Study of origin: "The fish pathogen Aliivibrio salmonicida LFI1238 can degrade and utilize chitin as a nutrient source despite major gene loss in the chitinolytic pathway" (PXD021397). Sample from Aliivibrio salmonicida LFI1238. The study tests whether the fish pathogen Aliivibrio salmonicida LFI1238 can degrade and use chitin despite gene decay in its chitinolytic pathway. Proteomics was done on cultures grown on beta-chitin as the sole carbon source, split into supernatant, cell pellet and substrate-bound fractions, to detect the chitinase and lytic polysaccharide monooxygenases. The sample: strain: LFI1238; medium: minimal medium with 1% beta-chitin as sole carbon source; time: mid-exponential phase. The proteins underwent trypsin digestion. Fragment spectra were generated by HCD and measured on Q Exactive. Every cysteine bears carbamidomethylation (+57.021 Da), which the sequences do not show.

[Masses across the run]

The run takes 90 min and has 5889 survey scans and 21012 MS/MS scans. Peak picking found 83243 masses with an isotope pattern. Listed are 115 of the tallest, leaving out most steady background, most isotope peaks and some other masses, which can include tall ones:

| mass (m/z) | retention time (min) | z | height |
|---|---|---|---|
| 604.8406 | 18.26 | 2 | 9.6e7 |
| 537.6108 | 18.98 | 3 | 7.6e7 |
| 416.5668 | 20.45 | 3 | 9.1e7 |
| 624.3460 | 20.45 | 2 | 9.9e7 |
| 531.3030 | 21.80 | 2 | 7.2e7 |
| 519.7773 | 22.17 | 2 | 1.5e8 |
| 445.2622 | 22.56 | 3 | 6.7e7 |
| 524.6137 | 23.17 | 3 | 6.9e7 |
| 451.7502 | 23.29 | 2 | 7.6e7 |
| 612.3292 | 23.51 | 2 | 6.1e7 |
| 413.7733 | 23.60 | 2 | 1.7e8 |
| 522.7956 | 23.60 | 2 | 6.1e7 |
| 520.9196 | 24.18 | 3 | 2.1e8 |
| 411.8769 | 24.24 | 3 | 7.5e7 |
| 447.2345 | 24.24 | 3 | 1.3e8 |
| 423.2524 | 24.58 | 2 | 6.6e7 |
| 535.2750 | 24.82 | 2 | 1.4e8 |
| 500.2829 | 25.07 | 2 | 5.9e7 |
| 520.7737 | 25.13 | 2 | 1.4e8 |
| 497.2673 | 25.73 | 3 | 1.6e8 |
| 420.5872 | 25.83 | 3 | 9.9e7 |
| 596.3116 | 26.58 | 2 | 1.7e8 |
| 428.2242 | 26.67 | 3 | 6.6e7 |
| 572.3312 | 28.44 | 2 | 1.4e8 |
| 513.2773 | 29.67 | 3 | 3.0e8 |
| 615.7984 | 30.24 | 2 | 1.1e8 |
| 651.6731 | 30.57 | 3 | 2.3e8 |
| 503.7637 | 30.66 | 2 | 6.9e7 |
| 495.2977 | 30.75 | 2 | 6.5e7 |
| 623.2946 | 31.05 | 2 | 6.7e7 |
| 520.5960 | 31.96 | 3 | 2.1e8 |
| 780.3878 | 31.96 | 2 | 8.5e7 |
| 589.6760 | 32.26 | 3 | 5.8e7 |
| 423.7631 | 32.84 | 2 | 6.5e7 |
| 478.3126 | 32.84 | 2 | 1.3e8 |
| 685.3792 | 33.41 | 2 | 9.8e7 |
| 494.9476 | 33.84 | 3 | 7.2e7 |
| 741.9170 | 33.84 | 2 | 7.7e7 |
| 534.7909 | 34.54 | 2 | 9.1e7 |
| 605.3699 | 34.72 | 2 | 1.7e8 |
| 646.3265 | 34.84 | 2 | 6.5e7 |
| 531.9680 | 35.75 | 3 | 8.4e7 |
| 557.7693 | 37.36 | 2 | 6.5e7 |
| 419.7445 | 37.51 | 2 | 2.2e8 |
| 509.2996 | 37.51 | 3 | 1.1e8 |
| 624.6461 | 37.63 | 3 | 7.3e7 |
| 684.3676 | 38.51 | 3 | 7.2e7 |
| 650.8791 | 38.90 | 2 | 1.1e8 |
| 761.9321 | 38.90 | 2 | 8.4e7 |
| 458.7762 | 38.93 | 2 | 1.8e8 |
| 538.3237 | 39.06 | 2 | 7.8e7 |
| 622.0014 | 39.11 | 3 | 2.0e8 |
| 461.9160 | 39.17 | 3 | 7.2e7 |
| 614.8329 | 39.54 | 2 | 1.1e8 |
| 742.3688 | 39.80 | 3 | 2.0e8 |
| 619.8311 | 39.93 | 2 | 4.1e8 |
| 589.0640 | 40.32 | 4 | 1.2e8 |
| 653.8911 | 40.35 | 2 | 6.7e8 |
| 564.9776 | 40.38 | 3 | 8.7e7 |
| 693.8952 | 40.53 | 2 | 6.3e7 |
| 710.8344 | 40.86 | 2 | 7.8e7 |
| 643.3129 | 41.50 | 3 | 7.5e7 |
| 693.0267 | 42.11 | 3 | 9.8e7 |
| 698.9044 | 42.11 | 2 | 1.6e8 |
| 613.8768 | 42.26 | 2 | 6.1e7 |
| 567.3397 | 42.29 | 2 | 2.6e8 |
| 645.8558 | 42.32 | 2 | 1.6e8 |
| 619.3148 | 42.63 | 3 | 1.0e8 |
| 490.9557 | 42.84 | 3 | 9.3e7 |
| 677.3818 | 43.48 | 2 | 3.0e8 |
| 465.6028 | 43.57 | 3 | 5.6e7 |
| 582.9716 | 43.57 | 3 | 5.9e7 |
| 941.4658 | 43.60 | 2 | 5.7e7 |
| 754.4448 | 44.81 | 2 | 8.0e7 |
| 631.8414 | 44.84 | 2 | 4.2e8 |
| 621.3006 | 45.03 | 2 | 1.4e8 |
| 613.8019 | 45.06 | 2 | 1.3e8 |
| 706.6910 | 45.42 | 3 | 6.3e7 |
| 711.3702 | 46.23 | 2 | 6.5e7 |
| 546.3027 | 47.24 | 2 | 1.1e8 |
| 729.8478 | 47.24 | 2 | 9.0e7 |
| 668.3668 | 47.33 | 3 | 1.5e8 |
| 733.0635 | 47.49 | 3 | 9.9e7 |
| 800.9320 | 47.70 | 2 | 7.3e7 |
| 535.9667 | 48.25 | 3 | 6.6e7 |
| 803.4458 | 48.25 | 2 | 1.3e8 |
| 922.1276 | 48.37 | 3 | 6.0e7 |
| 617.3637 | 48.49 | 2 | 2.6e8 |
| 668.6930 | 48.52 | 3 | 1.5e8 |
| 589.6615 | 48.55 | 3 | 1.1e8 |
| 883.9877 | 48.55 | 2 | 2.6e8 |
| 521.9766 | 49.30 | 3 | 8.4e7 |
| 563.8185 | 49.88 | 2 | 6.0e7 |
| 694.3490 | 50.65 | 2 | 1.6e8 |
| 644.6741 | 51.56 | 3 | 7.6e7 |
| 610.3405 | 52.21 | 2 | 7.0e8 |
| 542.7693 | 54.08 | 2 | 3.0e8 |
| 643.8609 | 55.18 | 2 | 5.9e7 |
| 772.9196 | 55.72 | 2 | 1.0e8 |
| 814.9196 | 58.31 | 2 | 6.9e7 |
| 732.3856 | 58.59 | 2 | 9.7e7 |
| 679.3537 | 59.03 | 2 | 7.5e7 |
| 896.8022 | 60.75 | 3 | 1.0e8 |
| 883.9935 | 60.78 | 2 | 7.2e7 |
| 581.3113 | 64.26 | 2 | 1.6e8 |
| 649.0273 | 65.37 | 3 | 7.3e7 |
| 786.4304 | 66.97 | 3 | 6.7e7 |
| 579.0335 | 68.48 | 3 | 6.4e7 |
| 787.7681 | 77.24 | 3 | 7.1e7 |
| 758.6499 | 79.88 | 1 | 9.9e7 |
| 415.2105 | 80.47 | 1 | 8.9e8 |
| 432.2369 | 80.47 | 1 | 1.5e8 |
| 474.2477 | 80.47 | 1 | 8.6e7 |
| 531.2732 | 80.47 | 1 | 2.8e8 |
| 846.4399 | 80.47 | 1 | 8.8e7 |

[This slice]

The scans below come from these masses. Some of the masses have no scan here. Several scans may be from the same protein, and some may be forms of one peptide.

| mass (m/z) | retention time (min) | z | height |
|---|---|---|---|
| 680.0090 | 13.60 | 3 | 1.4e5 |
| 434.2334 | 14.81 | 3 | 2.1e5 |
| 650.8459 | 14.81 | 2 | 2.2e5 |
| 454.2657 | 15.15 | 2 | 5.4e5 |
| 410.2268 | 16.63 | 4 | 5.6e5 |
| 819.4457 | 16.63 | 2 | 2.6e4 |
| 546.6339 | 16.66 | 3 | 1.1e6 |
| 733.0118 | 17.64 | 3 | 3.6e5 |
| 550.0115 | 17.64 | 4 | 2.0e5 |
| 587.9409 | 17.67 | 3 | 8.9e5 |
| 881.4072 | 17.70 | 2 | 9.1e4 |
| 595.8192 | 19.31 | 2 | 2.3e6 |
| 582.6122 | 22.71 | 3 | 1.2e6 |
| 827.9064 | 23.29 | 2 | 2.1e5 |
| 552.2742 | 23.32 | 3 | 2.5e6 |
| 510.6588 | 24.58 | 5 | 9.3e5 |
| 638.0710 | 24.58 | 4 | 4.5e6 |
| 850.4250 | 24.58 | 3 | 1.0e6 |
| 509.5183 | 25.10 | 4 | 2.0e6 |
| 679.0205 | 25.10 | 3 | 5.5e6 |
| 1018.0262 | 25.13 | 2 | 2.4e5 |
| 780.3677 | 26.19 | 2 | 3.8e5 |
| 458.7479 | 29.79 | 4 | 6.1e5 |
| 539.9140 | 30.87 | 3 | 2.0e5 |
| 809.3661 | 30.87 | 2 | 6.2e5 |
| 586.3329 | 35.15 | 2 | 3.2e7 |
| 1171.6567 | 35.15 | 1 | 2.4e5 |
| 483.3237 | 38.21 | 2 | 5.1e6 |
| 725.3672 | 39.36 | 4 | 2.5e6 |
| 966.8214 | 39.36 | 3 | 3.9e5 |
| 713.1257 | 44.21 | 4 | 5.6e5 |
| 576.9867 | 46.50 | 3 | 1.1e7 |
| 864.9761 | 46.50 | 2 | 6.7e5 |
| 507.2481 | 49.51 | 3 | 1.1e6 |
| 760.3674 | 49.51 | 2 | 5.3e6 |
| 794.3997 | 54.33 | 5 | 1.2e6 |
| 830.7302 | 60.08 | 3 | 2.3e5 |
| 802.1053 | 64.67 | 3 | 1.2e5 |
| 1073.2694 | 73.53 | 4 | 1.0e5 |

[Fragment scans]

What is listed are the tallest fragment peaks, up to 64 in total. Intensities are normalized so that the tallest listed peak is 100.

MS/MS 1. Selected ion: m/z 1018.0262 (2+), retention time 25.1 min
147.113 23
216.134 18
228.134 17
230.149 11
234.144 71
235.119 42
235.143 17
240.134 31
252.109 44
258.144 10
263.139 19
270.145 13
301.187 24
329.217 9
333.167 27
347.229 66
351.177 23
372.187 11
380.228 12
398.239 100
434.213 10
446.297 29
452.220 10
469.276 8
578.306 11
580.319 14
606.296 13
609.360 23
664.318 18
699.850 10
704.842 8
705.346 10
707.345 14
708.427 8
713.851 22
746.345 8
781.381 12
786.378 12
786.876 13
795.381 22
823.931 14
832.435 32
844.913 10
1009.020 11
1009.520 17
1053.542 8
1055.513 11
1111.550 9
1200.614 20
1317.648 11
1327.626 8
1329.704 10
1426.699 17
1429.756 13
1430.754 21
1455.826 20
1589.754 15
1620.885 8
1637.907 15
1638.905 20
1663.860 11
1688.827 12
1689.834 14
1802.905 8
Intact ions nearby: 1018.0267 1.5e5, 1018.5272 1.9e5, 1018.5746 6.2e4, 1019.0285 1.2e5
Assigned peaks:
y1 +K 147.113
y2 +S 234.144
y3 +L 347.229
y4 +V 446.297
y5 +Y 609.360
y6 +V 708.427
y9 +ESE 1053.542
y10 +F 1200.614
y12 +TK 1429.756
y14 +PH 1663.860
y14 2+ 832.435
b3 +GSI 258.144
b4 +N 372.187
b6 +PH 606.296
b7 +T 707.345
b10 +KFE 1111.550
b12 +SE 1327.626
b12 2+ 664.318
b13 +V 1426.699
b13 2+ 713.851
b14 +Y 1589.754
b14 2+ 795.381
b15 +V 1688.827
b15 2+ 844.913
y2-H2O 216.134
y3-H2O 329.217
y14-NH3 2+ 823.931
b3-H2O 240.134
b13-H2O 2+ 704.842
b14-H2O 2+ 786.378
b14-NH3 2+ 786.876
a3 230.149
a6 578.306
precursor-H2O 2+ 1009.020
precursor-NH3 2+ 1009.520
int(IN) 228.134
int(PH) 235.119
int(VY-CO) 235.143
int(VY) 263.139
b13-H2O 2+ 13C 705.346
y12 13C 1430.754
b15 13C 1689.834
Leading candidate: GSINPHTKFESEVYVLSK
Confidence: 0.99
Alternative assignments: n/a
Protein: Elongation factor Tu (tuf, B6ENS0)

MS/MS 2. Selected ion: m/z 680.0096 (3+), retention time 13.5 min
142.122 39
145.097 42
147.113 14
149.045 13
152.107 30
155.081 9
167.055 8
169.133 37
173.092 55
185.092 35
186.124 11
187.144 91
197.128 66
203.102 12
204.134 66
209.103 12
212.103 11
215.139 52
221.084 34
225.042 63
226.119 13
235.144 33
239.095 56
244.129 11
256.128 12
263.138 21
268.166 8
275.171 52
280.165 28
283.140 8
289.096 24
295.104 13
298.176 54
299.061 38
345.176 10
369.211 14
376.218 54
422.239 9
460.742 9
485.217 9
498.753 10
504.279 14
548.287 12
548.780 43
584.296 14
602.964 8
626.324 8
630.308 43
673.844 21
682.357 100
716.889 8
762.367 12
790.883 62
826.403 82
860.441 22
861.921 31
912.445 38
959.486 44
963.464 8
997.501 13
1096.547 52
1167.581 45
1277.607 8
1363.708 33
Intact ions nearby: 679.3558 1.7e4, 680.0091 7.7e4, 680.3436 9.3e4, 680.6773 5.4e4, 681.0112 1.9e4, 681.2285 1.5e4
Assigned peaks:
y1 +K 147.113
y2 +G 204.134
y3 +A 275.171
y4 +T 376.218
y5 +Q 504.279
y9 959.486
y10 +H 1096.547
y10 2+ 548.780
y11 +A 1167.581
y11 2+ 584.296
y13 +PV 1363.708
y13 2+ 682.357
y14 2+ +C 762.367
y15 2+ +G 790.883
y16 2+ +A 826.403
y17 2+ +A 861.921
y18 2+ +T 912.445
b2 +LT 215.139
y2-H2O 186.124
y5-NH3 2+ 244.129
y13-NH3 2+ 673.844
b2-H2O 197.128
b3-H2O 298.176
b4-H2O 369.211
a2 187.144
int(TA-CO) 145.097
int(TA-H2O) 155.081
int(TA) 173.092
int(TT-H2O) 185.092
int(TT) 203.102
int(AH) 209.103
int(PVA) 268.166
int(AGC) 289.096
int(TTAA) 345.176
Leading candidate: LTTAAGCPVAHNQNVQTAGK
Confidence: 0.99
Alternative assignments: n/a
Protein: Catalase (catA, Q3LSM1)

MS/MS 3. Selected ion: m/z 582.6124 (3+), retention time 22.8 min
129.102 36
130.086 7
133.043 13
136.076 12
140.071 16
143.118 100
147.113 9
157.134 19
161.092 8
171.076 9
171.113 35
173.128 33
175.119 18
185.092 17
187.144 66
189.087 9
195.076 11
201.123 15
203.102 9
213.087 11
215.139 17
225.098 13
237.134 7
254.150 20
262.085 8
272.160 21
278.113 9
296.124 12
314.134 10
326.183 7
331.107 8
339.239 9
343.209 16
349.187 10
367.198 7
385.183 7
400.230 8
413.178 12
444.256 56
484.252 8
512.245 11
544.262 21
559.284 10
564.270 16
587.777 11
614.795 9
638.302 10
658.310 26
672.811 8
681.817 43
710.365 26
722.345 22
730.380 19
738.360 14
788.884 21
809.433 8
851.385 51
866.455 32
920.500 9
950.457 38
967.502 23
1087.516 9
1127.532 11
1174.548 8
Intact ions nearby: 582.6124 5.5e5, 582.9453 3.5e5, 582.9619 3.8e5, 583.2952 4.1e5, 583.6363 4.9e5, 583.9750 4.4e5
Assigned peaks:
y1 +K 147.113
y5 710.365
y6 +V 809.433
y7 +G 866.455
y8 +T 967.502
y8 2+ 484.252
y9 +C 1127.532
y9 2+ 564.270
y10 2+ +T 614.795
y11 2+ +S 658.310
y1-H2O 129.102
y1-NH3 130.086
b2-H2O 213.087
b3-H2O 314.134
a2 203.102
imm(C(cam)) 133.043
Leading candidate: ETTVSTCTGVEMFRK
Confidence: 0.99
Alternative assignments: n/a
Protein: Elongation factor Tu (tuf, B6ENS0)
Likely also present: GITISTSHVEYDTPAR (3+), giving b2 171.113, y1 175.119, b3 272.160, y3 343.209, y4 444.256, y5 559.284, y6 722.345, y7 851.385, y8 950.457, y9 1087.516, y10 1174.548

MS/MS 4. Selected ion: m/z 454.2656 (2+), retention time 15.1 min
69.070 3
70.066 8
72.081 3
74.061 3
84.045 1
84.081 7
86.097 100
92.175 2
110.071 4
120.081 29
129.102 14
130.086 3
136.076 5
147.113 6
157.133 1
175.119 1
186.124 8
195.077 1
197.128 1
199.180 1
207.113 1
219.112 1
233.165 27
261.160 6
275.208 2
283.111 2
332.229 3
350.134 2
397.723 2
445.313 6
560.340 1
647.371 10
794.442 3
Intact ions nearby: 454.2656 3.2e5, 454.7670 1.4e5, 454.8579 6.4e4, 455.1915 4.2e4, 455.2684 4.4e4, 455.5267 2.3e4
Assigned peaks:
y1 +K 147.113
y2 +K 275.208
y3 +G 332.229
y4 +I 445.313
y5 +D 560.340
y6 +S 647.371
y7 +F 794.442
y7 2+ 397.723
b2 +IF 261.160
y1-H2O 129.102
y1-NH3 130.086
a2 233.165
int(GK) 186.124
int(FSD) 350.134
imm(K-NH3) 84.081
imm(L/I) 86.097
imm(F) 120.081
Leading candidate: IFSDIGKK
Confidence: 0.99
Alternative assignments: n/a
Protein: Catalase (catA, Q3LSM1)

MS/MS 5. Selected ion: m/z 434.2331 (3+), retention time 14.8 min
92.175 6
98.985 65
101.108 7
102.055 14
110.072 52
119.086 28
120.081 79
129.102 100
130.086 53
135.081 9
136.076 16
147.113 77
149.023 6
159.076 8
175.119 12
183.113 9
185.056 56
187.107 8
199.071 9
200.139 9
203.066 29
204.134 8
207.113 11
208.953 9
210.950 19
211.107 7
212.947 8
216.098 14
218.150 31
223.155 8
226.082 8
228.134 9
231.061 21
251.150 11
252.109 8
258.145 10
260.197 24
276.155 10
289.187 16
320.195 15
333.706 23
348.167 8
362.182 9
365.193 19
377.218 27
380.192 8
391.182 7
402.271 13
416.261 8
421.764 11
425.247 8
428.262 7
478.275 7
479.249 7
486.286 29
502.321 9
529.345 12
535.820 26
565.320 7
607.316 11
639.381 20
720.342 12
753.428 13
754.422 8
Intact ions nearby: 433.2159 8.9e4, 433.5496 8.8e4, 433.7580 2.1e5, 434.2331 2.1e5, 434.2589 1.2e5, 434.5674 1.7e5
Assigned peaks:
y1 +K 147.113
y2 +A 218.150
y3 +A 289.187
y4 +L 402.271
y8 2+ 421.764
y9 2+ +E 486.286
y10 2+ +V 535.820
b2 +DD 231.061
y1-H2O 129.102
y1-NH3 130.086
y2-H2O 200.139
a2 203.066
imm(K) 101.108
imm(E) 102.055
Leading candidate: DDVERGQVLAAK
Confidence: 0.99
Alternative assignments: n/a
Protein: Elongation factor Tu (tuf, B6ENS0)
Likely also present: INHIELK (2+), giving b2 228.134, y2 260.197, b3 365.193, b4 478.275, y4 502.321, b5 607.316, y5 639.381, y6 753.428

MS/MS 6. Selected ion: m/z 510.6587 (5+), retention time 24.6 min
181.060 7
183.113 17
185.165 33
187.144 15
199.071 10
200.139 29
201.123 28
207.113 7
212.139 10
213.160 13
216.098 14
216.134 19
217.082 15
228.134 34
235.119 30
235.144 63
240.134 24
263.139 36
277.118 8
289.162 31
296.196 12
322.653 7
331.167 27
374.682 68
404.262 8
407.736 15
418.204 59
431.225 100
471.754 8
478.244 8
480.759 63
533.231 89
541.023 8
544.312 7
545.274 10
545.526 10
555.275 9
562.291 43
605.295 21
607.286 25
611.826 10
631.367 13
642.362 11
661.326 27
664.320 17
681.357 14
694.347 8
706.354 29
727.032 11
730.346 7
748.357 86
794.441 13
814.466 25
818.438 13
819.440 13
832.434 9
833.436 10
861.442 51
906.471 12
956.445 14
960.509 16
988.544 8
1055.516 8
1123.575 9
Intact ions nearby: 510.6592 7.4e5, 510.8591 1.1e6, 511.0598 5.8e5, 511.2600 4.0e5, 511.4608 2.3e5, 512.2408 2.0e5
Compared with scan 1, this peptide measures about 514.22 Da heavier. The peaks in common include that scan's b12 2+. Moved by the same mass: scan 1's y1 to 661.326 (y6 here), y2 to 748.357 (y7 here), y3 to 861.442 (y8 here), y4 to 960.509 (y9 here), y5 to 1123.575 (y10 here).
Assigned peaks:
y3 +GGR 289.162
y4 +E 418.204
y5 +D 533.231
y6 +K 661.326
y6 2+ 331.167
y7 +S 748.357
y7 2+ 374.682
y8 +L 861.442
y8 2+ 431.225
y9 +V 960.509
y9 2+ 480.759
y10 +Y 1123.575
y10 2+ 562.291
y11 2+ +V 611.826
y18 3+ 694.347
b12 2+ 664.320
y6-NH3 2+ 322.653
y7-H2O 730.346
y9-H2O 2+ 471.754
b3-H2O 240.134
int(VL-CO) 185.165
int(ES-H2O) 199.071
int(IN-CO) 200.139
int(VL) 213.160
int(SK) 216.134
int(ES) 217.082
int(IN) 228.134
int(PH) 235.119
int(VY-CO) 235.144
int(VY) 263.139
int(FE) 277.118
Leading candidate: GSINPHTKFESEVYVLSKDEGGR
Confidence: 0.90
Alternative assignments: n/a
Protein: Elongation factor Tu (tuf, B6ENS0)
Likely also present: ISIVEVM[+15.9949]GR (2+), giving b2 201.123, y4 478.244, y5 607.286, y6 706.354, y7 819.440, y8 906.471

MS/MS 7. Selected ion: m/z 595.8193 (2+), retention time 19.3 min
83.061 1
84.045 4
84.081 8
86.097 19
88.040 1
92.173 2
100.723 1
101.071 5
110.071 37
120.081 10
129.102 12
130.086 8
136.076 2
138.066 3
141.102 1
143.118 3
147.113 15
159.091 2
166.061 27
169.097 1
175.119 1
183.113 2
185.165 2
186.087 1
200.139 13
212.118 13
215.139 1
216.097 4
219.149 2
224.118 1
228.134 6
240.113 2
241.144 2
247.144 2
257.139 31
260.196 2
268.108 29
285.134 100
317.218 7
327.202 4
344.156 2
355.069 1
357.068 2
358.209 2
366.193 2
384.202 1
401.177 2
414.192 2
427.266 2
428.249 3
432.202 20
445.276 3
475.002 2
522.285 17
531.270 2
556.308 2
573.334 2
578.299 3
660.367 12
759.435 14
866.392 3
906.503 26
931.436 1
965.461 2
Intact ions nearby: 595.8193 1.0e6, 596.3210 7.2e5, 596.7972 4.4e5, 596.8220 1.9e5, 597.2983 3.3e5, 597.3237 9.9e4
Assigned peaks:
y1 +K 147.113
y2 +I 260.196
y3 +G 317.218
y4 +Q 445.276
y5 +Q 573.334
y6 +S 660.367
y7 +V 759.435
y8 +F 906.503
y9 2+ +H 522.285
b2 +FH 285.134
b3 +F 432.202
b4 +V 531.270
b8 931.436
y1-H2O 129.102
y1-NH3 130.086
y4-H2O 427.266
y4-NH3 428.249
y5-NH3 556.308
b3-H2O 414.192
a2 257.139
int(QG) 186.087
int(SQ) 216.097
int(FV-CO) 219.149
int(FV) 247.144
int(SQQ) 344.156
int(HFV) 384.202
int(SQQG) 401.177
imm(Q-NH3) 84.045
imm(K-NH3) 84.081
imm(L/I) 86.097
imm(Q) 101.071
imm(H) 110.071
imm(F) 120.081
Leading candidate: FHFVSQQGIK
Confidence: 0.99
Alternative assignments: n/a
Protein: Catalase (catA, Q3LSM1)

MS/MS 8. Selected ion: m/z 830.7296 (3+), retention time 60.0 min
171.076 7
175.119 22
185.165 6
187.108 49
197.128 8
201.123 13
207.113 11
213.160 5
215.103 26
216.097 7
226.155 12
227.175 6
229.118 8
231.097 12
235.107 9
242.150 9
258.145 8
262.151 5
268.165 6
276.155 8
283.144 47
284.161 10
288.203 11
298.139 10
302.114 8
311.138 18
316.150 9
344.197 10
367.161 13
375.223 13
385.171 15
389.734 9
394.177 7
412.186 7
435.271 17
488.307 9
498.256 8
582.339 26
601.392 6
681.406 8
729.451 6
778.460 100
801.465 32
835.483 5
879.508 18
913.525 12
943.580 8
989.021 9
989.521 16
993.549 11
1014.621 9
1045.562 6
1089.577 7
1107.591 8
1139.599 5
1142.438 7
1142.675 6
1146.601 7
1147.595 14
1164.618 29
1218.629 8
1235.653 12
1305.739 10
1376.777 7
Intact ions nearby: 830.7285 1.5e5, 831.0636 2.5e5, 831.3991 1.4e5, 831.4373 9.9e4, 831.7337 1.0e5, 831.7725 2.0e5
Assigned peaks:
y1 +R 175.119
y2 +L 288.203
y3 +F 435.271
y4 +F 582.339
y5 +V 681.406
y6 +P 778.460
y6 2+ 389.734
y7 +T 879.508
y8 +N 993.549
y9 +N 1107.591
y10 +G 1164.618
y11 +A 1235.653
b2 +FY 311.138
b3 +T 412.186
b9 1142.438
y9-H2O 1089.577
y10-H2O 1146.601
y10-NH3 1147.595
y11-NH3 1218.629
b3-H2O 394.177
a2 283.144
int(PV) 197.128
int(DL-CO) 201.123
int(NT) 216.097
int(DL) 229.118
int(TE) 231.097
int(LAG) 242.150
int(WD) 302.114
int(PVF) 344.197
Leading candidate: FYTEEGNWDLAGNNTPVFFLR
Confidence: 0.99
Alternative assignments: n/a
Protein: Catalase (catA, Q3LSM1)
Likely also present: DVTSLMEDPKAYQATIQLLVEK (3+), giving b2 215.103, y2 276.155, b3 316.150, y3 375.223, y4 488.307, y5 601.392, y6 729.451, y8 943.580, y9 1014.621, y10 1142.675, y11 1305.739, y12 1376.777

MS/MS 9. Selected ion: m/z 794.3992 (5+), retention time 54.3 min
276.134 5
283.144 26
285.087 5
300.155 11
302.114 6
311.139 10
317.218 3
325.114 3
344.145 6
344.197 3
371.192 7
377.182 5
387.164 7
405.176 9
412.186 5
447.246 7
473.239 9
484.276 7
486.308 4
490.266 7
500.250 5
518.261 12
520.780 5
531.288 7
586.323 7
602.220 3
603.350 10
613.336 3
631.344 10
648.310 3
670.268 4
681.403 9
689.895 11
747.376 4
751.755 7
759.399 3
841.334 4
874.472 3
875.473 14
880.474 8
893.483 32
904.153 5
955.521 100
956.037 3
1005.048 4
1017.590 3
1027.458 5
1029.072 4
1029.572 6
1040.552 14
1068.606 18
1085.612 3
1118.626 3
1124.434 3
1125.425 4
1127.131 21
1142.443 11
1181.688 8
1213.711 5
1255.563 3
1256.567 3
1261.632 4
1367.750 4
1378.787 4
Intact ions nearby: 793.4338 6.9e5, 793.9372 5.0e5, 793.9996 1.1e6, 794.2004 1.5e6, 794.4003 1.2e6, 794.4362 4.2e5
Assigned peaks:
y3 +AVK 317.218
y6 +LNH 681.403
y8 +PD 893.483
y8 2+ 447.246
y9 +F 1040.552
y9 2+ 520.780
y12 +PLK 1378.787
y12 2+ 689.895
y17 2+ 1029.072
y19 2+ +PV 1127.131
y19 3+ 751.755
y23 3+ 880.474
y24 3+ +A 904.153
b2 +FY 311.139
b3 +T 412.186
b5 +EE 670.268
b7 +GN 841.334
b9 +WD 1142.443
y8-H2O 875.473
y19-NH3 2+ 1118.626
b9-H2O 1124.434
b9-NH3 1125.425
a2 283.144
int(DLA) 300.155
int(WD) 302.114
int(PVF) 344.197
int(GNNT) 387.164
int(FPDL) 473.239
int(PLKF) 486.308
int(PDLNHA) 648.310
y17 2+ 13C 1029.572
Leading candidate: FYTEEGNWDLAGNNTPVFFLRDPLKFPDLNHAVK selected as M+3
Confidence: 0.50
Alternative assignments: FYTEEGNWDLAGN[+0.9840]NTPVFFLRDPLKFPDLNHAVK selected as M+2 [0.20]; FYTEEGNWDLAGNN[+0.9840]TPVFFLRDPLKFPDLNHAVK selected as M+2 [0.20]
The extra dalton could be deamidation or an isotope peak.
Protein: Catalase (catA, Q3LSM1)

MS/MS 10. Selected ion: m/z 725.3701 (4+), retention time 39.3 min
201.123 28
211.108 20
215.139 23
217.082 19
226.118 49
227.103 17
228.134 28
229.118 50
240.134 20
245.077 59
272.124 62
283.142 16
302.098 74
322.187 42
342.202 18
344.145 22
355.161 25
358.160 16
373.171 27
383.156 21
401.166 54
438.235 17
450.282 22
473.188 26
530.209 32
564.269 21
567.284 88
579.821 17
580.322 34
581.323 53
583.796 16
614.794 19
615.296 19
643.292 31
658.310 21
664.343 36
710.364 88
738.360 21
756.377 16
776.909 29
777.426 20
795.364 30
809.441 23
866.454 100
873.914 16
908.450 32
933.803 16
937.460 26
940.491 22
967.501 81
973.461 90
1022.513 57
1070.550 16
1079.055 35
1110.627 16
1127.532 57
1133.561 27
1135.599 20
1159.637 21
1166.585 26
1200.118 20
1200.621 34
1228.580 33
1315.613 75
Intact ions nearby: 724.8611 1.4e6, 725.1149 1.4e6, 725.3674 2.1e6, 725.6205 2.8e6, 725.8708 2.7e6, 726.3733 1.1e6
Against scan 3, the neutral mass is about 1152.64 Da heavier. The peaks in common include that scan's y5, y6, y7, y8, y9, y9 2+, y10 2+ and y11 2+.
Assigned peaks:
y3 +FRK 450.282
y4 +M 581.323
y5 +E 710.364
y6 +V 809.441
y7 +G 866.454
y8 +T 967.501
y9 +C 1127.532
y9 2+ 564.269
y10 +T 1228.580
y10 2+ 614.794
y11 +S 1315.613
y11 2+ 658.310
y16 2+ 937.460
y18 2+ +GI 1022.513
y19 2+ +I 1079.055
y20 2+ +I 1135.599
y21 2+ +E 1200.118
y25 3+ 933.803
b3 +VGD 272.124
b4 +E 401.166
y19-NH3 2+ 1070.550
b4-H2O 383.156
a4 373.171
int(TV) 201.123
int(EV-H2O) 211.108
int(DE-CO) 217.082
int(EV) 229.118
int(DE) 245.077
int(GDE) 302.098
int(VEI) 342.202
int(DEV) 344.145
int(EVE) 358.160
int(DEVE) 473.188
y10 2+ 13C 615.296
y21 2+ 13C 1200.621
Leading candidate: VGDEVEIIGIKETTVSTCTGVEMFRK
Confidence: 0.99
Alternative assignments: n/a
Protein: Elongation factor Tu (tuf, B6ENS0)

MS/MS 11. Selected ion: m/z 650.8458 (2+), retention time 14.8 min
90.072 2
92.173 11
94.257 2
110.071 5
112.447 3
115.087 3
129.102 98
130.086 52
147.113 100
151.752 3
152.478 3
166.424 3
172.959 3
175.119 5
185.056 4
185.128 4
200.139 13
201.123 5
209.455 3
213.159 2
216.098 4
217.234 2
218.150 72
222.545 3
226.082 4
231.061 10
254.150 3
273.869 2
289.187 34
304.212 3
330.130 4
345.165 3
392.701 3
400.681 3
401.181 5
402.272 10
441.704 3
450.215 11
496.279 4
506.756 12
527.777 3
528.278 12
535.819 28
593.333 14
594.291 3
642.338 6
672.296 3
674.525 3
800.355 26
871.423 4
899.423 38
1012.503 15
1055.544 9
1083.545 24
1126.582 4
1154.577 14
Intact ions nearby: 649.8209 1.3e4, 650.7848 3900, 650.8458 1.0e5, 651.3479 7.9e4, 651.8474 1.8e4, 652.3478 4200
Same neutral mass as scan 5, at another charge and at about the same time. The peaks in common include that scan's b2, y1, y2, y3, y4 and y10 2+.
Assigned peaks:
y1 +K 147.113
y2 +A 218.150
y3 +A 289.187
y4 +L 402.272
y10 2+ 535.819
y11 2+ +D 593.333
b2 +DD 231.061
b3 +V 330.130
b6 +ERG 672.296
b7 +Q 800.355
b7 2+ 400.681
b8 +V 899.423
b8 2+ 450.215
b9 +L 1012.503
b9 2+ 506.756
b10 +A 1083.545
b11 +A 1154.577
y1-H2O 129.102
y1-NH3 130.086
y2-H2O 200.139
y2-NH3 201.123
b8-NH3 2+ 441.704
a8 871.423
a10 1055.544
a11 1126.582
precursor-NH3 2+ 642.338
int(LA) 185.128
int(VL) 213.159
Leading candidate: DDVERGQVLAAK
Confidence: 0.99
Alternative assignments: n/a
Protein: Elongation factor Tu (tuf, B6ENS0)

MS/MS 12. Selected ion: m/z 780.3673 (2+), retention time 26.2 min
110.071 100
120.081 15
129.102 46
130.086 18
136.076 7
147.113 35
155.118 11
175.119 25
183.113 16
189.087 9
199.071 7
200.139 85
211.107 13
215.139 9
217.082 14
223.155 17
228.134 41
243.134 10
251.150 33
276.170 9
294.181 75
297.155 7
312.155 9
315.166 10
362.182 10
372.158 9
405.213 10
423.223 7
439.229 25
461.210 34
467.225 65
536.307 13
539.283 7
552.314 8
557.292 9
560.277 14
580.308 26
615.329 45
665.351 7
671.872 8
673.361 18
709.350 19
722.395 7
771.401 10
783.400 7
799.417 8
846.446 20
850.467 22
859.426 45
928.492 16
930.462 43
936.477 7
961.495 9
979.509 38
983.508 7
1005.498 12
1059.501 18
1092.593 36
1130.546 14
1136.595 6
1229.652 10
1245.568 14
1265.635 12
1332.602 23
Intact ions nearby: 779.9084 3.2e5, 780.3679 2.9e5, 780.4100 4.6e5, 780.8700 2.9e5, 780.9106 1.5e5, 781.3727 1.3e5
Assigned peaks:
y1 +R 175.119
y4 +GND 461.210
y5 +V 560.277
y6 +L 673.361
y8 +GE 859.426
y9 +A 930.462
y10 +E 1059.501
y11 +A 1130.546
y12 +D 1245.568
y13 +S 1332.602
b2 +NL 228.134
b3 +S 315.166
b2-NH3 211.107
b3-H2O 297.155
a2 200.139
Leading candidate: NLSDAEAGELVGNDR
Confidence: 0.99
Alternative assignments: n/a
Protein: Catalase (catA, Q3LSM1)
Likely also present: DTLHLEGKELEFK (2+), giving y1 147.113, b2 217.082, y2 294.181, y3 423.223, b4 467.225, y4 536.307, b5 580.308, y5 665.351, b6 709.350, y7 850.467, y8 979.509, y9 1092.593, b10 1136.595, y10 1229.652, b11 1265.635

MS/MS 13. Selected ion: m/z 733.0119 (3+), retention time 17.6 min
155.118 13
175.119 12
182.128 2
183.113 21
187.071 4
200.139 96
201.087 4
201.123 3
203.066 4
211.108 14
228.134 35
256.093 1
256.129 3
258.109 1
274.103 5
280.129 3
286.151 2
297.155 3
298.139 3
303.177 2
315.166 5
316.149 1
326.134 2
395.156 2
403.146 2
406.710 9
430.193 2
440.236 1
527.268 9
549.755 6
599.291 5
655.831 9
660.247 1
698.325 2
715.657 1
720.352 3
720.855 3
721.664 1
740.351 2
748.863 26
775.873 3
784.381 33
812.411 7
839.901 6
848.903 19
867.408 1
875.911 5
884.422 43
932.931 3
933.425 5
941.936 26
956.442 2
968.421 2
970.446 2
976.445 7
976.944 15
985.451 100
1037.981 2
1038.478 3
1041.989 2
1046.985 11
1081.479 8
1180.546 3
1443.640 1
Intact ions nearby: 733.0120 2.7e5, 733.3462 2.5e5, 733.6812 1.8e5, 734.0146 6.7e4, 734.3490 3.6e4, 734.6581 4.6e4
Against scan 12, the neutral mass is about 637.29 Da heavier. Recurring here: that scan's b2, b3 and y1.
Assigned peaks:
y1 +R 175.119
y2 +Q 303.177
y3 +H 440.236
y4 +S 527.268
y6 +RE 812.411
y6 2+ 406.710
y9 2+ +GND 549.755
y10 2+ +V 599.291
y11 2+ +L 655.831
y12 2+ +E 720.352
y13 2+ +G 748.863
y14 2+ +A 784.381
y15 2+ +E 848.903
y16 2+ +A 884.422
y17 2+ +D 941.936
y18 2+ +S 985.451
y19 2+ +L 1041.989
b2 +NL 228.134
b3 +S 315.166
b4 +D 430.193
y2-NH3 286.151
y9-NH3 1081.479
y10-NH3 1180.546
y13-NH3 2+ 740.351
y14-NH3 2+ 775.873
y15-H2O 2+ 839.901
y16-NH3 2+ 875.911
y17-H2O 2+ 932.931
y17-NH3 2+ 933.425
y18-H2O 2+ 976.445
y18-NH3 2+ 976.944
b2-NH3 211.108
b3-H2O 297.155
b3-NH3 298.139
a2 200.139
int(LS-H2O) 183.113
int(DA) 187.071
int(AE) 201.087
int(LS) 201.123
int(SD) 203.066
int(SDA-H2O) 256.093
int(EAG) 258.109
int(SDA) 274.103
int(LSD) 316.149
int(SDAE) 403.146
y12 2+ 13C 720.855
Leading candidate: NLSDAEAGELVGNDRESHQR
Confidence: 0.99
Alternative assignments: n/a
Protein: Catalase (catA, Q3LSM1)

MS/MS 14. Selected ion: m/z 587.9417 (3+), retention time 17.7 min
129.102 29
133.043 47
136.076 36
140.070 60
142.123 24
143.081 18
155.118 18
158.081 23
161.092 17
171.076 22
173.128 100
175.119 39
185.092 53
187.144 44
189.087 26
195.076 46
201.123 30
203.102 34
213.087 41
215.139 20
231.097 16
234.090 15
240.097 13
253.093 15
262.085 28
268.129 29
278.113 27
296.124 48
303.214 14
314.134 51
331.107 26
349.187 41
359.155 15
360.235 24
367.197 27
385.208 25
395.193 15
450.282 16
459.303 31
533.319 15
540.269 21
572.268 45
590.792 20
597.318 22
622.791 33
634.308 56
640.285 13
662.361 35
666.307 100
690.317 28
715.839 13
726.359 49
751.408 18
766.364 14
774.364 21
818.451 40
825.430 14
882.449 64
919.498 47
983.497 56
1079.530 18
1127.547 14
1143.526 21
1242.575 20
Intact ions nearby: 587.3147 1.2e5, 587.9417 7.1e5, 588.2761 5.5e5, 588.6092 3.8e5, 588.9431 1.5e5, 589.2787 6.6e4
Compared with scan 3, this peptide measures about 15.99 Da heavier. Moved by the same mass: scan 3's y5 to 726.359, y6 to 825.430, y7 to 882.449, y8 to 983.497, y9 to 1143.526.
Assigned peaks:
y2 +RK 303.214
y3 +F 450.282
y4 +M[+15.9949] 597.318
y5 +E 726.359
y6 +V 825.430
y7 +G 882.449
y8 +T 983.497
y9 +C 1143.526
y9 2+ 572.268
y10 2+ +T 622.791
y11 2+ +S 666.307
y12 2+ +V 715.839
y13 2+ +T 766.364
b2 +ET 231.097
y1-H2O 129.102
y4-CH4SO 533.319
y5-CH4SO 662.361
y7-CH4SO 818.451
y8-CH4SO 919.498
y9-CH4SO 1079.530
y9-CH4SO 2+ 540.269
y10-CH4SO 2+ 590.792
y11-CH4SO 2+ 634.308
b2-H2O 213.087
b3-H2O 314.134
a2 203.102
imm(C(cam)) 133.043
Leading candidate: ETTVSTCTGVEM[+15.9949]FRK
Confidence: 0.99
Alternative assignments: n/a
Protein: Elongation factor Tu (tuf, B6ENS0)

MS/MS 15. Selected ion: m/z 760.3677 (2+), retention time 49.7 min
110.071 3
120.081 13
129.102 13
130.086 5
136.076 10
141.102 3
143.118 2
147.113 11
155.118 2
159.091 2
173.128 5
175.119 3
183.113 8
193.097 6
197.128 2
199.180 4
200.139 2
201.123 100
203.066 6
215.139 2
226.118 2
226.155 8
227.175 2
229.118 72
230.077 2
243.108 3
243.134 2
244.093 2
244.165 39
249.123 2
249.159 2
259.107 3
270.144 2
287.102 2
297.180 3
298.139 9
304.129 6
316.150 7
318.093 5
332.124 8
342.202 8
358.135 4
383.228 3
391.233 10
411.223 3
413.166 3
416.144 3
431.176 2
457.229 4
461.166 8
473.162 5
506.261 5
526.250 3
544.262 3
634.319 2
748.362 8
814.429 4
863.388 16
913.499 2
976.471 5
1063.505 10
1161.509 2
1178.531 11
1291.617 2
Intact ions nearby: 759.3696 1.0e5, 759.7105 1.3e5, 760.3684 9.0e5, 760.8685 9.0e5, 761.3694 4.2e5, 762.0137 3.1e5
Assigned peaks:
y1 +K 147.113
y2 +P 244.165
y3 +F 391.233
y4 +D 506.261
y5 +Q 634.319
y6 +N 748.362
y7 +D 863.388
y8 +I 976.471
y9 +S 1063.505
y10 +D 1178.531
y11 +L 1291.617
b2 +DL 229.118
b3 +L 342.202
b4 +D 457.229
b5 +S 544.262
y1-H2O 129.102
y1-NH3 130.086
y2-H2O 226.155
y10-NH3 1161.509
b5-H2O 526.250
a2 201.123
int(LL-CO) 199.180
int(DS) 203.066
int(LL) 227.175
int(DN) 230.077
int(NQ) 243.108
int(QD) 244.093
int(LDS-H2O) 298.139
int(LDS) 316.150
int(DNQ) 358.135
int(DSID) 431.176
int(DNQD) 473.162
imm(F) 120.081
Leading candidate: DLLDSIDNQDFPK
Confidence: 0.99
Alternative assignments: n/a
Protein: Catalase (catA, Q3LSM1)

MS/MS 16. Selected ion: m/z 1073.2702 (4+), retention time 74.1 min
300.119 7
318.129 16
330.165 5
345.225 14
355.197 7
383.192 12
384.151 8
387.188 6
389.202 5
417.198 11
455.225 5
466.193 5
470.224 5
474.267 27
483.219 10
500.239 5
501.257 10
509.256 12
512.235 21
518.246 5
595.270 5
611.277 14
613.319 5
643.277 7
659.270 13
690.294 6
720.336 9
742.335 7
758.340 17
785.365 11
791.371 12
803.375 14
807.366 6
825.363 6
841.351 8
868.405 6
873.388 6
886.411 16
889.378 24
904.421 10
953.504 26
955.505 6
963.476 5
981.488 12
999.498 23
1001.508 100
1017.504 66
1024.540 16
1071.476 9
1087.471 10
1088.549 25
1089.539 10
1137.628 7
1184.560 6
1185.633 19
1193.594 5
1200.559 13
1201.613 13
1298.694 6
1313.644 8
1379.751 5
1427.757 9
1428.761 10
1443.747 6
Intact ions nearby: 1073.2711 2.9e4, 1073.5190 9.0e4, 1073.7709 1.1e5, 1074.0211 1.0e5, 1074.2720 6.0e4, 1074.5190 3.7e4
Assigned peaks:
y3 +GLR 345.225
y4 +E 474.267
y6 +MD 720.336
y7 +A 791.371
y9 +PI 1001.508
y9 2+ 501.257
y11 +IA 1185.633
y13 +EL 1427.757
b3 +TTD 318.129
b4 +V 417.198
b5 +T 518.246
b7 +GD 690.294
b8 +I 803.375
b9 +T 904.421
b10 +L 1017.504
y7-H2O 2+ 387.188
b3-H2O 300.119
b5-H2O 500.239
b8-H2O 785.365
b9-H2O 886.411
b10-H2O 999.498
a4 389.202
int(DIT) 330.165
int(PEGV) 383.192
int(PGDN) 384.151
int(PGDNV) 483.219
int(PEGVE) 512.235
int(PGDNVQ) 611.277
int(PEGVEM[+15.9949]) 659.270
y13 13C 1428.761
Leading candidate: TTDVTGDITLPEGVEM[+15.9949]VM[+15.9949]PGDNVQMTVELIAPIAMDEGLR
Confidence: 0.30
Alternative assignments: TTDVTGDITLPEGVEM[+15.9949]VMPGDNVQM[+15.9949]TVELIAPIAMDEGLR [0.30]; TTDVTGDITLPEGVEMVM[+15.9949]PGDNVQM[+15.9949]TVELIAPIAMDEGLR [0.30]
The doubt is over which residue is modified.
Protein: Elongation factor Tu (tuf, B6ENS0)

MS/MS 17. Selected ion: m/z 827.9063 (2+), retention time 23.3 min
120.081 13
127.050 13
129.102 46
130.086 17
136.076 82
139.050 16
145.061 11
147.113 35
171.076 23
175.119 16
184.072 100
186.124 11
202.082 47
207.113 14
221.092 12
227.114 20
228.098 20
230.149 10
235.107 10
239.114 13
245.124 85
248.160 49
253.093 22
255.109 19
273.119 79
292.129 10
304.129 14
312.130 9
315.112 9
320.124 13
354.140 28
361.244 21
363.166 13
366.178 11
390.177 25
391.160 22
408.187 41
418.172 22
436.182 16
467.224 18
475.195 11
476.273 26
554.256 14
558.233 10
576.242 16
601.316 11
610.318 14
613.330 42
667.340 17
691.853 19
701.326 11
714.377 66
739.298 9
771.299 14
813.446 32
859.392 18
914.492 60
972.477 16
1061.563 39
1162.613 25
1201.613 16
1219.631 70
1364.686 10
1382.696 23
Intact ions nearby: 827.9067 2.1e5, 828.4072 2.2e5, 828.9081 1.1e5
Assigned peaks:
y1 +K 147.113
y2 +T 248.160
y3 +I 361.244
y4 +D 476.273
y5 +H 613.330
y6 +T 714.377
y7 +V 813.446
y8 +T 914.492
y9 +F 1061.563
y10 +T 1162.613
y11 +G 1219.631
y11 2+ 610.318
y12 +Y 1382.696
y12 2+ 691.853
b2 +GS 145.061
b3 +G 202.082
b4 +A 273.119
b5 +Y 436.182
y1-H2O 129.102
y1-NH3 130.086
y2-H2O 230.149
y11-H2O 1201.613
y11-H2O 2+ 601.316
y12-H2O 1364.686
b2-H2O 127.050
b3-H2O 184.072
b4-H2O 255.109
b5-H2O 418.172
b6-H2O 475.195
b7-H2O 576.242
a4 245.124
a5 408.187
int(AY-CO) 207.113
int(YG) 221.092
int(AY) 235.107
int(TH) 239.114
int(HD) 253.093
int(GAY) 292.129
int(THD) 354.140
int(HDI) 366.178
int(THDI) 467.224
imm(F) 120.081
imm(Y) 136.076
Leading candidate: GSGAYGTFTVTHDITK
Confidence: 0.99
Alternative assignments: n/a
Protein: Catalase (catA, Q3LSM1)

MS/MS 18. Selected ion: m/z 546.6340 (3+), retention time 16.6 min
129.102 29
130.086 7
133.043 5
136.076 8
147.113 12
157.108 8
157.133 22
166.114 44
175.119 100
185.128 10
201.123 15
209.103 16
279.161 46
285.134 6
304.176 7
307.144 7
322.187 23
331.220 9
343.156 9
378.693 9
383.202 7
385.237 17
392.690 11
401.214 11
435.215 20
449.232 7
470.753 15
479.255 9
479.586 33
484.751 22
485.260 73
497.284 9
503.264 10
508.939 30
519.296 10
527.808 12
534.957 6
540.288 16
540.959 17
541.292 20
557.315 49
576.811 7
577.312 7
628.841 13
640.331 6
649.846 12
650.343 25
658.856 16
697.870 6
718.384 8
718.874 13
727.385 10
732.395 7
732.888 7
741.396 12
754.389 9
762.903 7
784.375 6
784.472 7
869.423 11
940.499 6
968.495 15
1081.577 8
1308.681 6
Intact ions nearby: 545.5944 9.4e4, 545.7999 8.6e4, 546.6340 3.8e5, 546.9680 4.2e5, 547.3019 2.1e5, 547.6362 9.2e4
Assigned peaks:
y1 +R 175.119
y2 +R 331.220
y2 2+ 166.114
y4 +PE 557.315
y4 2+ 279.161
y6 2+ +VI 385.237
y8 2+ +RE 527.808
y10 2+ +FD 658.856
y11 2+ +H 727.385
y11 3+ 485.260
y12 2+ +A 762.903
y12 3+ 508.939
b2 +LA 185.128
b3 +H 322.187
b7 869.423
b7 2+ 435.215
b8 +V 968.495
b8 2+ 484.751
b9 +I 1081.577
b9 2+ 541.292
b12 2+ +PER 732.395
y1-H2O 157.108
y4-NH3 540.288
y8-NH3 2+ 519.296
y9-NH3 2+ 576.811
y10-H2O 2+ 649.846
y10-NH3 2+ 650.343
y11-H2O 2+ 718.384
y11-NH3 2+ 718.874
y12-NH3 2+ 754.389
b3-H2O 304.176
a2 157.133
a8 940.499
precursor-NH3 3+ 540.959
int(AH) 209.103
int(HF) 285.134
int(PER) 383.202
y9-NH3 2+ 13C 577.312
Leading candidate: LAHFDREVIPERR
Confidence: 0.99
Alternative assignments: n/a
Protein: Catalase (catA, Q3LSM1)

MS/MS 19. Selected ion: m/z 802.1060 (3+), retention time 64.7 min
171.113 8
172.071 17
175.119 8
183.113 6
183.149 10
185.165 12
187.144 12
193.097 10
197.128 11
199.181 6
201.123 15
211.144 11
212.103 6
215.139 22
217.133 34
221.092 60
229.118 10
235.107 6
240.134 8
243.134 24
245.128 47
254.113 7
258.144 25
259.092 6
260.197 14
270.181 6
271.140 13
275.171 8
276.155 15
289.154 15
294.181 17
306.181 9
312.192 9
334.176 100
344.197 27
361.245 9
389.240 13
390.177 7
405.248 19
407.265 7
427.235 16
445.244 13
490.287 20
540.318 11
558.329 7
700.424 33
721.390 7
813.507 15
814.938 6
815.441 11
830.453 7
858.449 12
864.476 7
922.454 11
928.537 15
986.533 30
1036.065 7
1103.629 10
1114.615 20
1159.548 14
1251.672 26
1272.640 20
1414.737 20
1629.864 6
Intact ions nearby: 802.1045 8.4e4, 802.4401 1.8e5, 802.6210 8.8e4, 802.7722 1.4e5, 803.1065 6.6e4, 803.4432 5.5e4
Assigned peaks:
y2 +EK 276.155
y3 +L 389.240
y4 +T 490.287
y6 +PL 700.424
y7 +L 813.507
y8 +D 928.537
y9 +W 1114.615
y10 +H 1251.672
y11 +Y 1414.737
y13 2+ +TL 814.938
y14 2+ +V 864.476
y16 2+ +PF 986.533
y17 2+ +V 1036.065
b2 +YG 221.092
b3 +I 334.176
y2-H2O 258.144
a2 193.097
a3 306.181
int(GI) 171.113
int(VT-H2O) 183.113
int(LP-CO) 183.149
int(TL-CO) 187.144
int(VP) 197.128
int(VT) 201.123
int(LP) 211.144
int(TL) 215.139
int(PF-CO) 217.133
int(DL) 229.118
int(LE) 243.134
int(PF) 245.128
int(GIV) 270.181
int(PLT-H2O) 294.181
int(PLT) 312.192
int(VPF) 344.197
int(PFVT) 445.244
int(PFVTL) 558.329
int(PFVTLY) 721.390
y13 2+ 13C 815.441
Leading candidate: YGIVPFVTLYHWDLPLTLEK
Confidence: 0.99
Alternative assignments: n/a
Protein: beta-glucosidase (pbgA, B6EGW3)

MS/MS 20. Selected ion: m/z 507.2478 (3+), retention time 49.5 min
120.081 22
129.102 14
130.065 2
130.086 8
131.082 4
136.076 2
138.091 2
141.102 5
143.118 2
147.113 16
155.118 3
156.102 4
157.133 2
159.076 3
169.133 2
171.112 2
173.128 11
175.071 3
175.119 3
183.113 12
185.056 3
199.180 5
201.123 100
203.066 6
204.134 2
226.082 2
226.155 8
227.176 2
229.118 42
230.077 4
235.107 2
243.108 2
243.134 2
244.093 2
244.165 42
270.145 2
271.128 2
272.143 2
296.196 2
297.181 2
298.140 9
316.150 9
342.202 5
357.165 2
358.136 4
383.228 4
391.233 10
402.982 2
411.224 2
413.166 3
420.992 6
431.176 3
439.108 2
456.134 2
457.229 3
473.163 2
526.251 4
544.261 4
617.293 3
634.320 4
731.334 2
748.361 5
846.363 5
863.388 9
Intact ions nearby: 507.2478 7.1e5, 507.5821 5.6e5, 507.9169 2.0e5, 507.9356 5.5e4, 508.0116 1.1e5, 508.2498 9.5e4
The same neutral mass as scan 15, at another charge and at about the same time. Recurring here: scan 15's b4, b5, y1, y2, y3, y5, y6 and y7.
Assigned peaks:
y1 +K 147.113
y2 +P 244.165
y3 +F 391.233
y5 +QD 634.320
y6 +N 748.361
y7 +D 863.388
b2 +DL 229.118
b3 +L 342.202
b4 +D 457.229
b5 +S 544.261
y1-H2O 129.102
y1-NH3 130.086
y2-H2O 226.155
y5-NH3 617.293
y6-NH3 731.334
y7-NH3 846.363
b5-H2O 526.251
a2 201.123
int(DS-CO) 175.071
int(DS-H2O) 185.056
int(LL-CO) 199.180
int(DS) 203.066
int(LL) 227.176
int(DN) 230.077
int(NQ) 243.108
int(QD) 244.093
int(LDS-H2O) 298.140
int(LDS) 316.150
int(DNQ) 358.136
int(DSID) 431.176
int(DNQD) 473.163
imm(F) 120.081
Leading candidate: DLLDSIDNQDFPK
Confidence: 0.99
Alternative assignments: n/a
Protein: Catalase (catA, Q3LSM1)

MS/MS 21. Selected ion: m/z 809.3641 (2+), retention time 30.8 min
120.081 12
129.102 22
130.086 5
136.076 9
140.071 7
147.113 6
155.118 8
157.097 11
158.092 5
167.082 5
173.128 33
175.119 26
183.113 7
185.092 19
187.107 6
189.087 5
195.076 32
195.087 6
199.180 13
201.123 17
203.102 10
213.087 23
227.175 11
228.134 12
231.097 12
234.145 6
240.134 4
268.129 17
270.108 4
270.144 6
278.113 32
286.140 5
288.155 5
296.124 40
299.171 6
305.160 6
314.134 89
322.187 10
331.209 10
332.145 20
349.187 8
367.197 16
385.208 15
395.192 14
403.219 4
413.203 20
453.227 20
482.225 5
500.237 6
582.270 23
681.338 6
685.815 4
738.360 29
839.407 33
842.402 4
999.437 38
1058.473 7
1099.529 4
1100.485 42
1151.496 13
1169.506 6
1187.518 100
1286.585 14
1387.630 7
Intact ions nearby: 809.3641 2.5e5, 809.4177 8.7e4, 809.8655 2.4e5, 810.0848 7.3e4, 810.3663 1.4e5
Against scan 3, the neutral mass is about 128.10 Da lighter. Moved by the same mass: that scan's y5 to 582.270 (y4 here), y6 to 681.338 (y5 here), y7 to 738.360 (y6 here), y8 to 839.407 (y7 here), y9 to 999.437 (y8 here).
Assigned peaks:
y1 +R 175.119
y2 +F 322.187
y3 +M 453.227
y4 +E 582.270
y5 +V 681.338
y6 +G 738.360
y7 +T 839.407
y8 +C 999.437
y9 +T 1100.485
y10 +S 1187.518
y11 +V 1286.585
y12 +T 1387.630
b2 +ET 231.097
b3 +T 332.145
y1-NH3 158.092
y2-NH3 305.160
y10-H2O 1169.506
b2-H2O 213.087
b3-H2O 314.134
b4-H2O 413.203
b5-H2O 500.237
a2 203.102
int(GV-CO) 129.102
int(GV) 157.097
int(TV-CO) 173.128
int(TV-H2O) 183.113
int(VS) 187.107
int(ST) 189.087
int(TV) 201.123
int(GVE-H2O) 268.129
int(TVS-H2O) 270.144
int(GVE) 286.140
int(TVS) 288.155
imm(F) 120.081
Leading candidate: ETTVSTCTGVEMFR
Confidence: 0.99
Alternative assignments: n/a
Protein: Elongation factor Tu (tuf, B6ENS0)

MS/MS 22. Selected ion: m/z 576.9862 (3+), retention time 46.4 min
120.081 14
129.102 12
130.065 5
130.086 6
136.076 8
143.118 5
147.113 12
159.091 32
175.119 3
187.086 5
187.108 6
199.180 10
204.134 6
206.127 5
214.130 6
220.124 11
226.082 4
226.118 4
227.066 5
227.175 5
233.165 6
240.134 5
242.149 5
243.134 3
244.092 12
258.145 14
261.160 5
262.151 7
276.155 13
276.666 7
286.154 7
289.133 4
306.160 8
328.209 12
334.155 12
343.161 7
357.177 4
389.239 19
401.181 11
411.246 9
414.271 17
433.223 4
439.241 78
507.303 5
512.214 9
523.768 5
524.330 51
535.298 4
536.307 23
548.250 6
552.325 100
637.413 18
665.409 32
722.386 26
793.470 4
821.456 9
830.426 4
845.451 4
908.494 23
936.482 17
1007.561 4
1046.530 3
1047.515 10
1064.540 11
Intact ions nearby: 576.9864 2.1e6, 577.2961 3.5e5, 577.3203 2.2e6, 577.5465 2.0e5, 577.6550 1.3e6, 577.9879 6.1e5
Assigned peaks:
y1 +K 147.113
y2 +E 276.155
y3 +L 389.239
y4 +F 536.307
y5 +W 722.386
y6 +V 821.456
y7 +D 936.482
y8 +Q 1064.540
b2 +RG 214.130
b4 +PQ 439.241
b4 2+ 220.124
b5 +L 552.325
b5 2+ 276.666
b6 +L 665.409
b7 +Q 793.470
b8 +D 908.494
b9 +V 1007.561
y1-H2O 129.102
y1-NH3 130.086
y2-H2O 258.145
y8-H2O 1046.530
y8-NH3 1047.515
y8-H2O 2+ 523.768
b5-NH3 535.298
a4 411.246
a5 524.330
a6 637.413
int(LL-CO) 199.180
int(PQ) 226.118
int(LL) 227.175
int(FL-CO) 233.165
int(QL) 242.149
int(LE) 243.134
int(QD) 244.092
int(FL) 261.160
int(VW) 286.154
int(WF-CO) 306.160
int(WF) 334.155
int(QDV) 343.161
int(LQD) 357.177
int(DVW) 401.181
int(VWF) 433.223
int(DVWF) 548.250
imm(F) 120.081
imm(W) 159.091
Leading candidate: RGPQLLQDVWFLEK
Confidence: 0.99
Alternative assignments: n/a
Protein: Catalase (catA, Q3LSM1)

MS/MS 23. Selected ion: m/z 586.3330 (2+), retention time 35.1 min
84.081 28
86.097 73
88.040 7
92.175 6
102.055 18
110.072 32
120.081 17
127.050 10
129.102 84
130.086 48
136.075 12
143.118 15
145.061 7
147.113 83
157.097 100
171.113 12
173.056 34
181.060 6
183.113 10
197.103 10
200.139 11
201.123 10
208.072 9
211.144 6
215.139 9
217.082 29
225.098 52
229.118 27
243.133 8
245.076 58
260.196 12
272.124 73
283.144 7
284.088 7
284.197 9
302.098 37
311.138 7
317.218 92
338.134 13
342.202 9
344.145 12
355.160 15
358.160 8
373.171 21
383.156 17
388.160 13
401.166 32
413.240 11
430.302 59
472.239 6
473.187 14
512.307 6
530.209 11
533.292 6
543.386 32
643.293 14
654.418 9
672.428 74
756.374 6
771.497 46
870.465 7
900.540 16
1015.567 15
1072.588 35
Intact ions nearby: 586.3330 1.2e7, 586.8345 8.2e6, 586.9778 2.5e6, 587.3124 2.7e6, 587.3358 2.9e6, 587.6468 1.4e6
Assigned peaks:
y1 +K 147.113
y2 +I 260.196
y3 +G 317.218
y4 +I 430.302
y5 +I 543.386
y6 +E 672.428
y7 +V 771.497
y8 +E 900.540
y9 +D 1015.567
y10 +G 1072.588
b2 +VG 157.097
b3 +D 272.124
b4 +E 401.166
y1-NH3 130.086
y6-H2O 654.418
b4-H2O 383.156
a2 129.102
a4 373.171
int(IG-CO) 143.118
int(GD-CO) 145.061
int(IG) 171.113
int(GD) 173.056
int(EV-CO) 201.123
int(EI-CO) 215.139
int(DE-CO) 217.082
int(EV) 229.118
int(EI) 243.133
int(DE) 245.076
int(GDE-H2O) 284.088
int(IIG) 284.197
int(GDE) 302.098
int(VEI) 342.202
int(DEV) 344.145
int(EVE) 358.160
int(EIIG) 413.240
int(DEVE) 473.187
imm(K-NH3) 84.081
imm(L/I) 86.097
imm(D) 88.040
imm(E) 102.055
Leading candidate: VGDEVEIIGIK
Confidence: 0.99
Alternative assignments: n/a
Protein: Elongation factor Tu (tuf, B6ENS0)

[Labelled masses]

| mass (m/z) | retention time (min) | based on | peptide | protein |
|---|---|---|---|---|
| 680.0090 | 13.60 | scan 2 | LTTAAGCPVAHNQNVQTAGK | catA |
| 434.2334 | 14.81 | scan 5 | DDVERGQVLAAK | tuf |
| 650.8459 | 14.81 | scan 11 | DDVERGQVLAAK | tuf |
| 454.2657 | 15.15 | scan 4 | IFSDIGKK | catA |
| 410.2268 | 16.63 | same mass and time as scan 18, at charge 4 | LAHFDREVIPERR | catA |
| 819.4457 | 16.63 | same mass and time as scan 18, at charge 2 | LAHFDREVIPERR | catA |
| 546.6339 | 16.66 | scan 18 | LAHFDREVIPERR | catA |
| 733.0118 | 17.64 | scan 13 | NLSDAEAGELVGNDRESHQR | catA |
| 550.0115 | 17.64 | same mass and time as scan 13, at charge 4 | NLSDAEAGELVGNDRESHQR | catA |
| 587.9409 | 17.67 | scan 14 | ETTVSTCTGVEM[+15.9949]FRK | tuf |
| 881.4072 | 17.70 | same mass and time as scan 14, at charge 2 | ETTVSTCTGVEM[+15.9949]FRK | tuf |
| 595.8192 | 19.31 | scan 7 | FHFVSQQGIK | catA |
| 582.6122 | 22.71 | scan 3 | ETTVSTCTGVEMFRK | tuf |
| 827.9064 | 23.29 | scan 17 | GSGAYGTFTVTHDITK | catA |
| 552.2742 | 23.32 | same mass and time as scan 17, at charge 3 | GSGAYGTFTVTHDITK | catA |
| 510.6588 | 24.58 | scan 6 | GSINPHTKFESEVYVLSKDEGGR | tuf |
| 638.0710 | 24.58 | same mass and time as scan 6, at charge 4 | GSINPHTKFESEVYVLSKDEGGR | tuf |
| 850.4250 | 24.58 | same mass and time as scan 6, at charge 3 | GSINPHTKFESEVYVLSKDEGGR | tuf |
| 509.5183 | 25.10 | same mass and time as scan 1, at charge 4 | GSINPHTKFESEVYVLSK | tuf |
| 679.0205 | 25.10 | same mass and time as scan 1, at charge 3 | GSINPHTKFESEVYVLSK | tuf |
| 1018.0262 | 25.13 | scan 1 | GSINPHTKFESEVYVLSK | tuf |
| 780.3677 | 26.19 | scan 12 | NLSDAEAGELVGNDR | catA |
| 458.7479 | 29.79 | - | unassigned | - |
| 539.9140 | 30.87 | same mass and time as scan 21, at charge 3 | ETTVSTCTGVEMFR | tuf |
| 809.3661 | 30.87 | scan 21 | ETTVSTCTGVEMFR | tuf |
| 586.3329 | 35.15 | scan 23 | VGDEVEIIGIK | tuf |
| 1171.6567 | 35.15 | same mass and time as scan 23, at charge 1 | VGDEVEIIGIK | tuf |
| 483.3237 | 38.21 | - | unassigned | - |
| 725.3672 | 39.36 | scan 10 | VGDEVEIIGIKETTVSTCTGVEMFRK | tuf |
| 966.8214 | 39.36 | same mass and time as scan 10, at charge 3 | VGDEVEIIGIKETTVSTCTGVEMFRK | tuf |
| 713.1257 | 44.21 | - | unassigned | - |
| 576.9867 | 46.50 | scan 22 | RGPQLLQDVWFLEK | catA |
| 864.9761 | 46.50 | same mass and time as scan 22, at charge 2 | RGPQLLQDVWFLEK | catA |
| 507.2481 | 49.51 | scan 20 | DLLDSIDNQDFPK | catA |
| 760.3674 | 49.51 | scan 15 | DLLDSIDNQDFPK | catA |
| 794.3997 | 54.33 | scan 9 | FYTEEGNWDLAGNNTPVFFLRDPLKFPDLNHAVK selected as M+3 (uncertain) | catA |
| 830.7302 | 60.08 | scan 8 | FYTEEGNWDLAGNNTPVFFLR | catA |
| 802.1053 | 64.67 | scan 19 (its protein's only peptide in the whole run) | YGIVPFVTLYHWDLPLTLEK | pbgA (rests on one peptide) |
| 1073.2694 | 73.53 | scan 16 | TTDVTGDITLPEGVEM[+15.9949]VM[+15.9949]PGDNVQMTVELIAPIAMDEGLR (site uncertain) | tuf |

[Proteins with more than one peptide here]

- Scans 1, 3, 5, 6, 10, 11, 14, 16, 21 and 23: 8 peptides of Elongation factor Tu (tuf, B6ENS0). These scans cover residues 239-264, 285-319 and 335-374 of its 394 residues.
- Scans 2, 4, 7, 8, 9, 12, 13, 15, 17, 18, 20 and 22: 11 peptides of Catalase (catA, Q3LSM1). These scans cover residues 5-51, 56-71, 77-84, 114-147 and 212-254 of its 483 residues.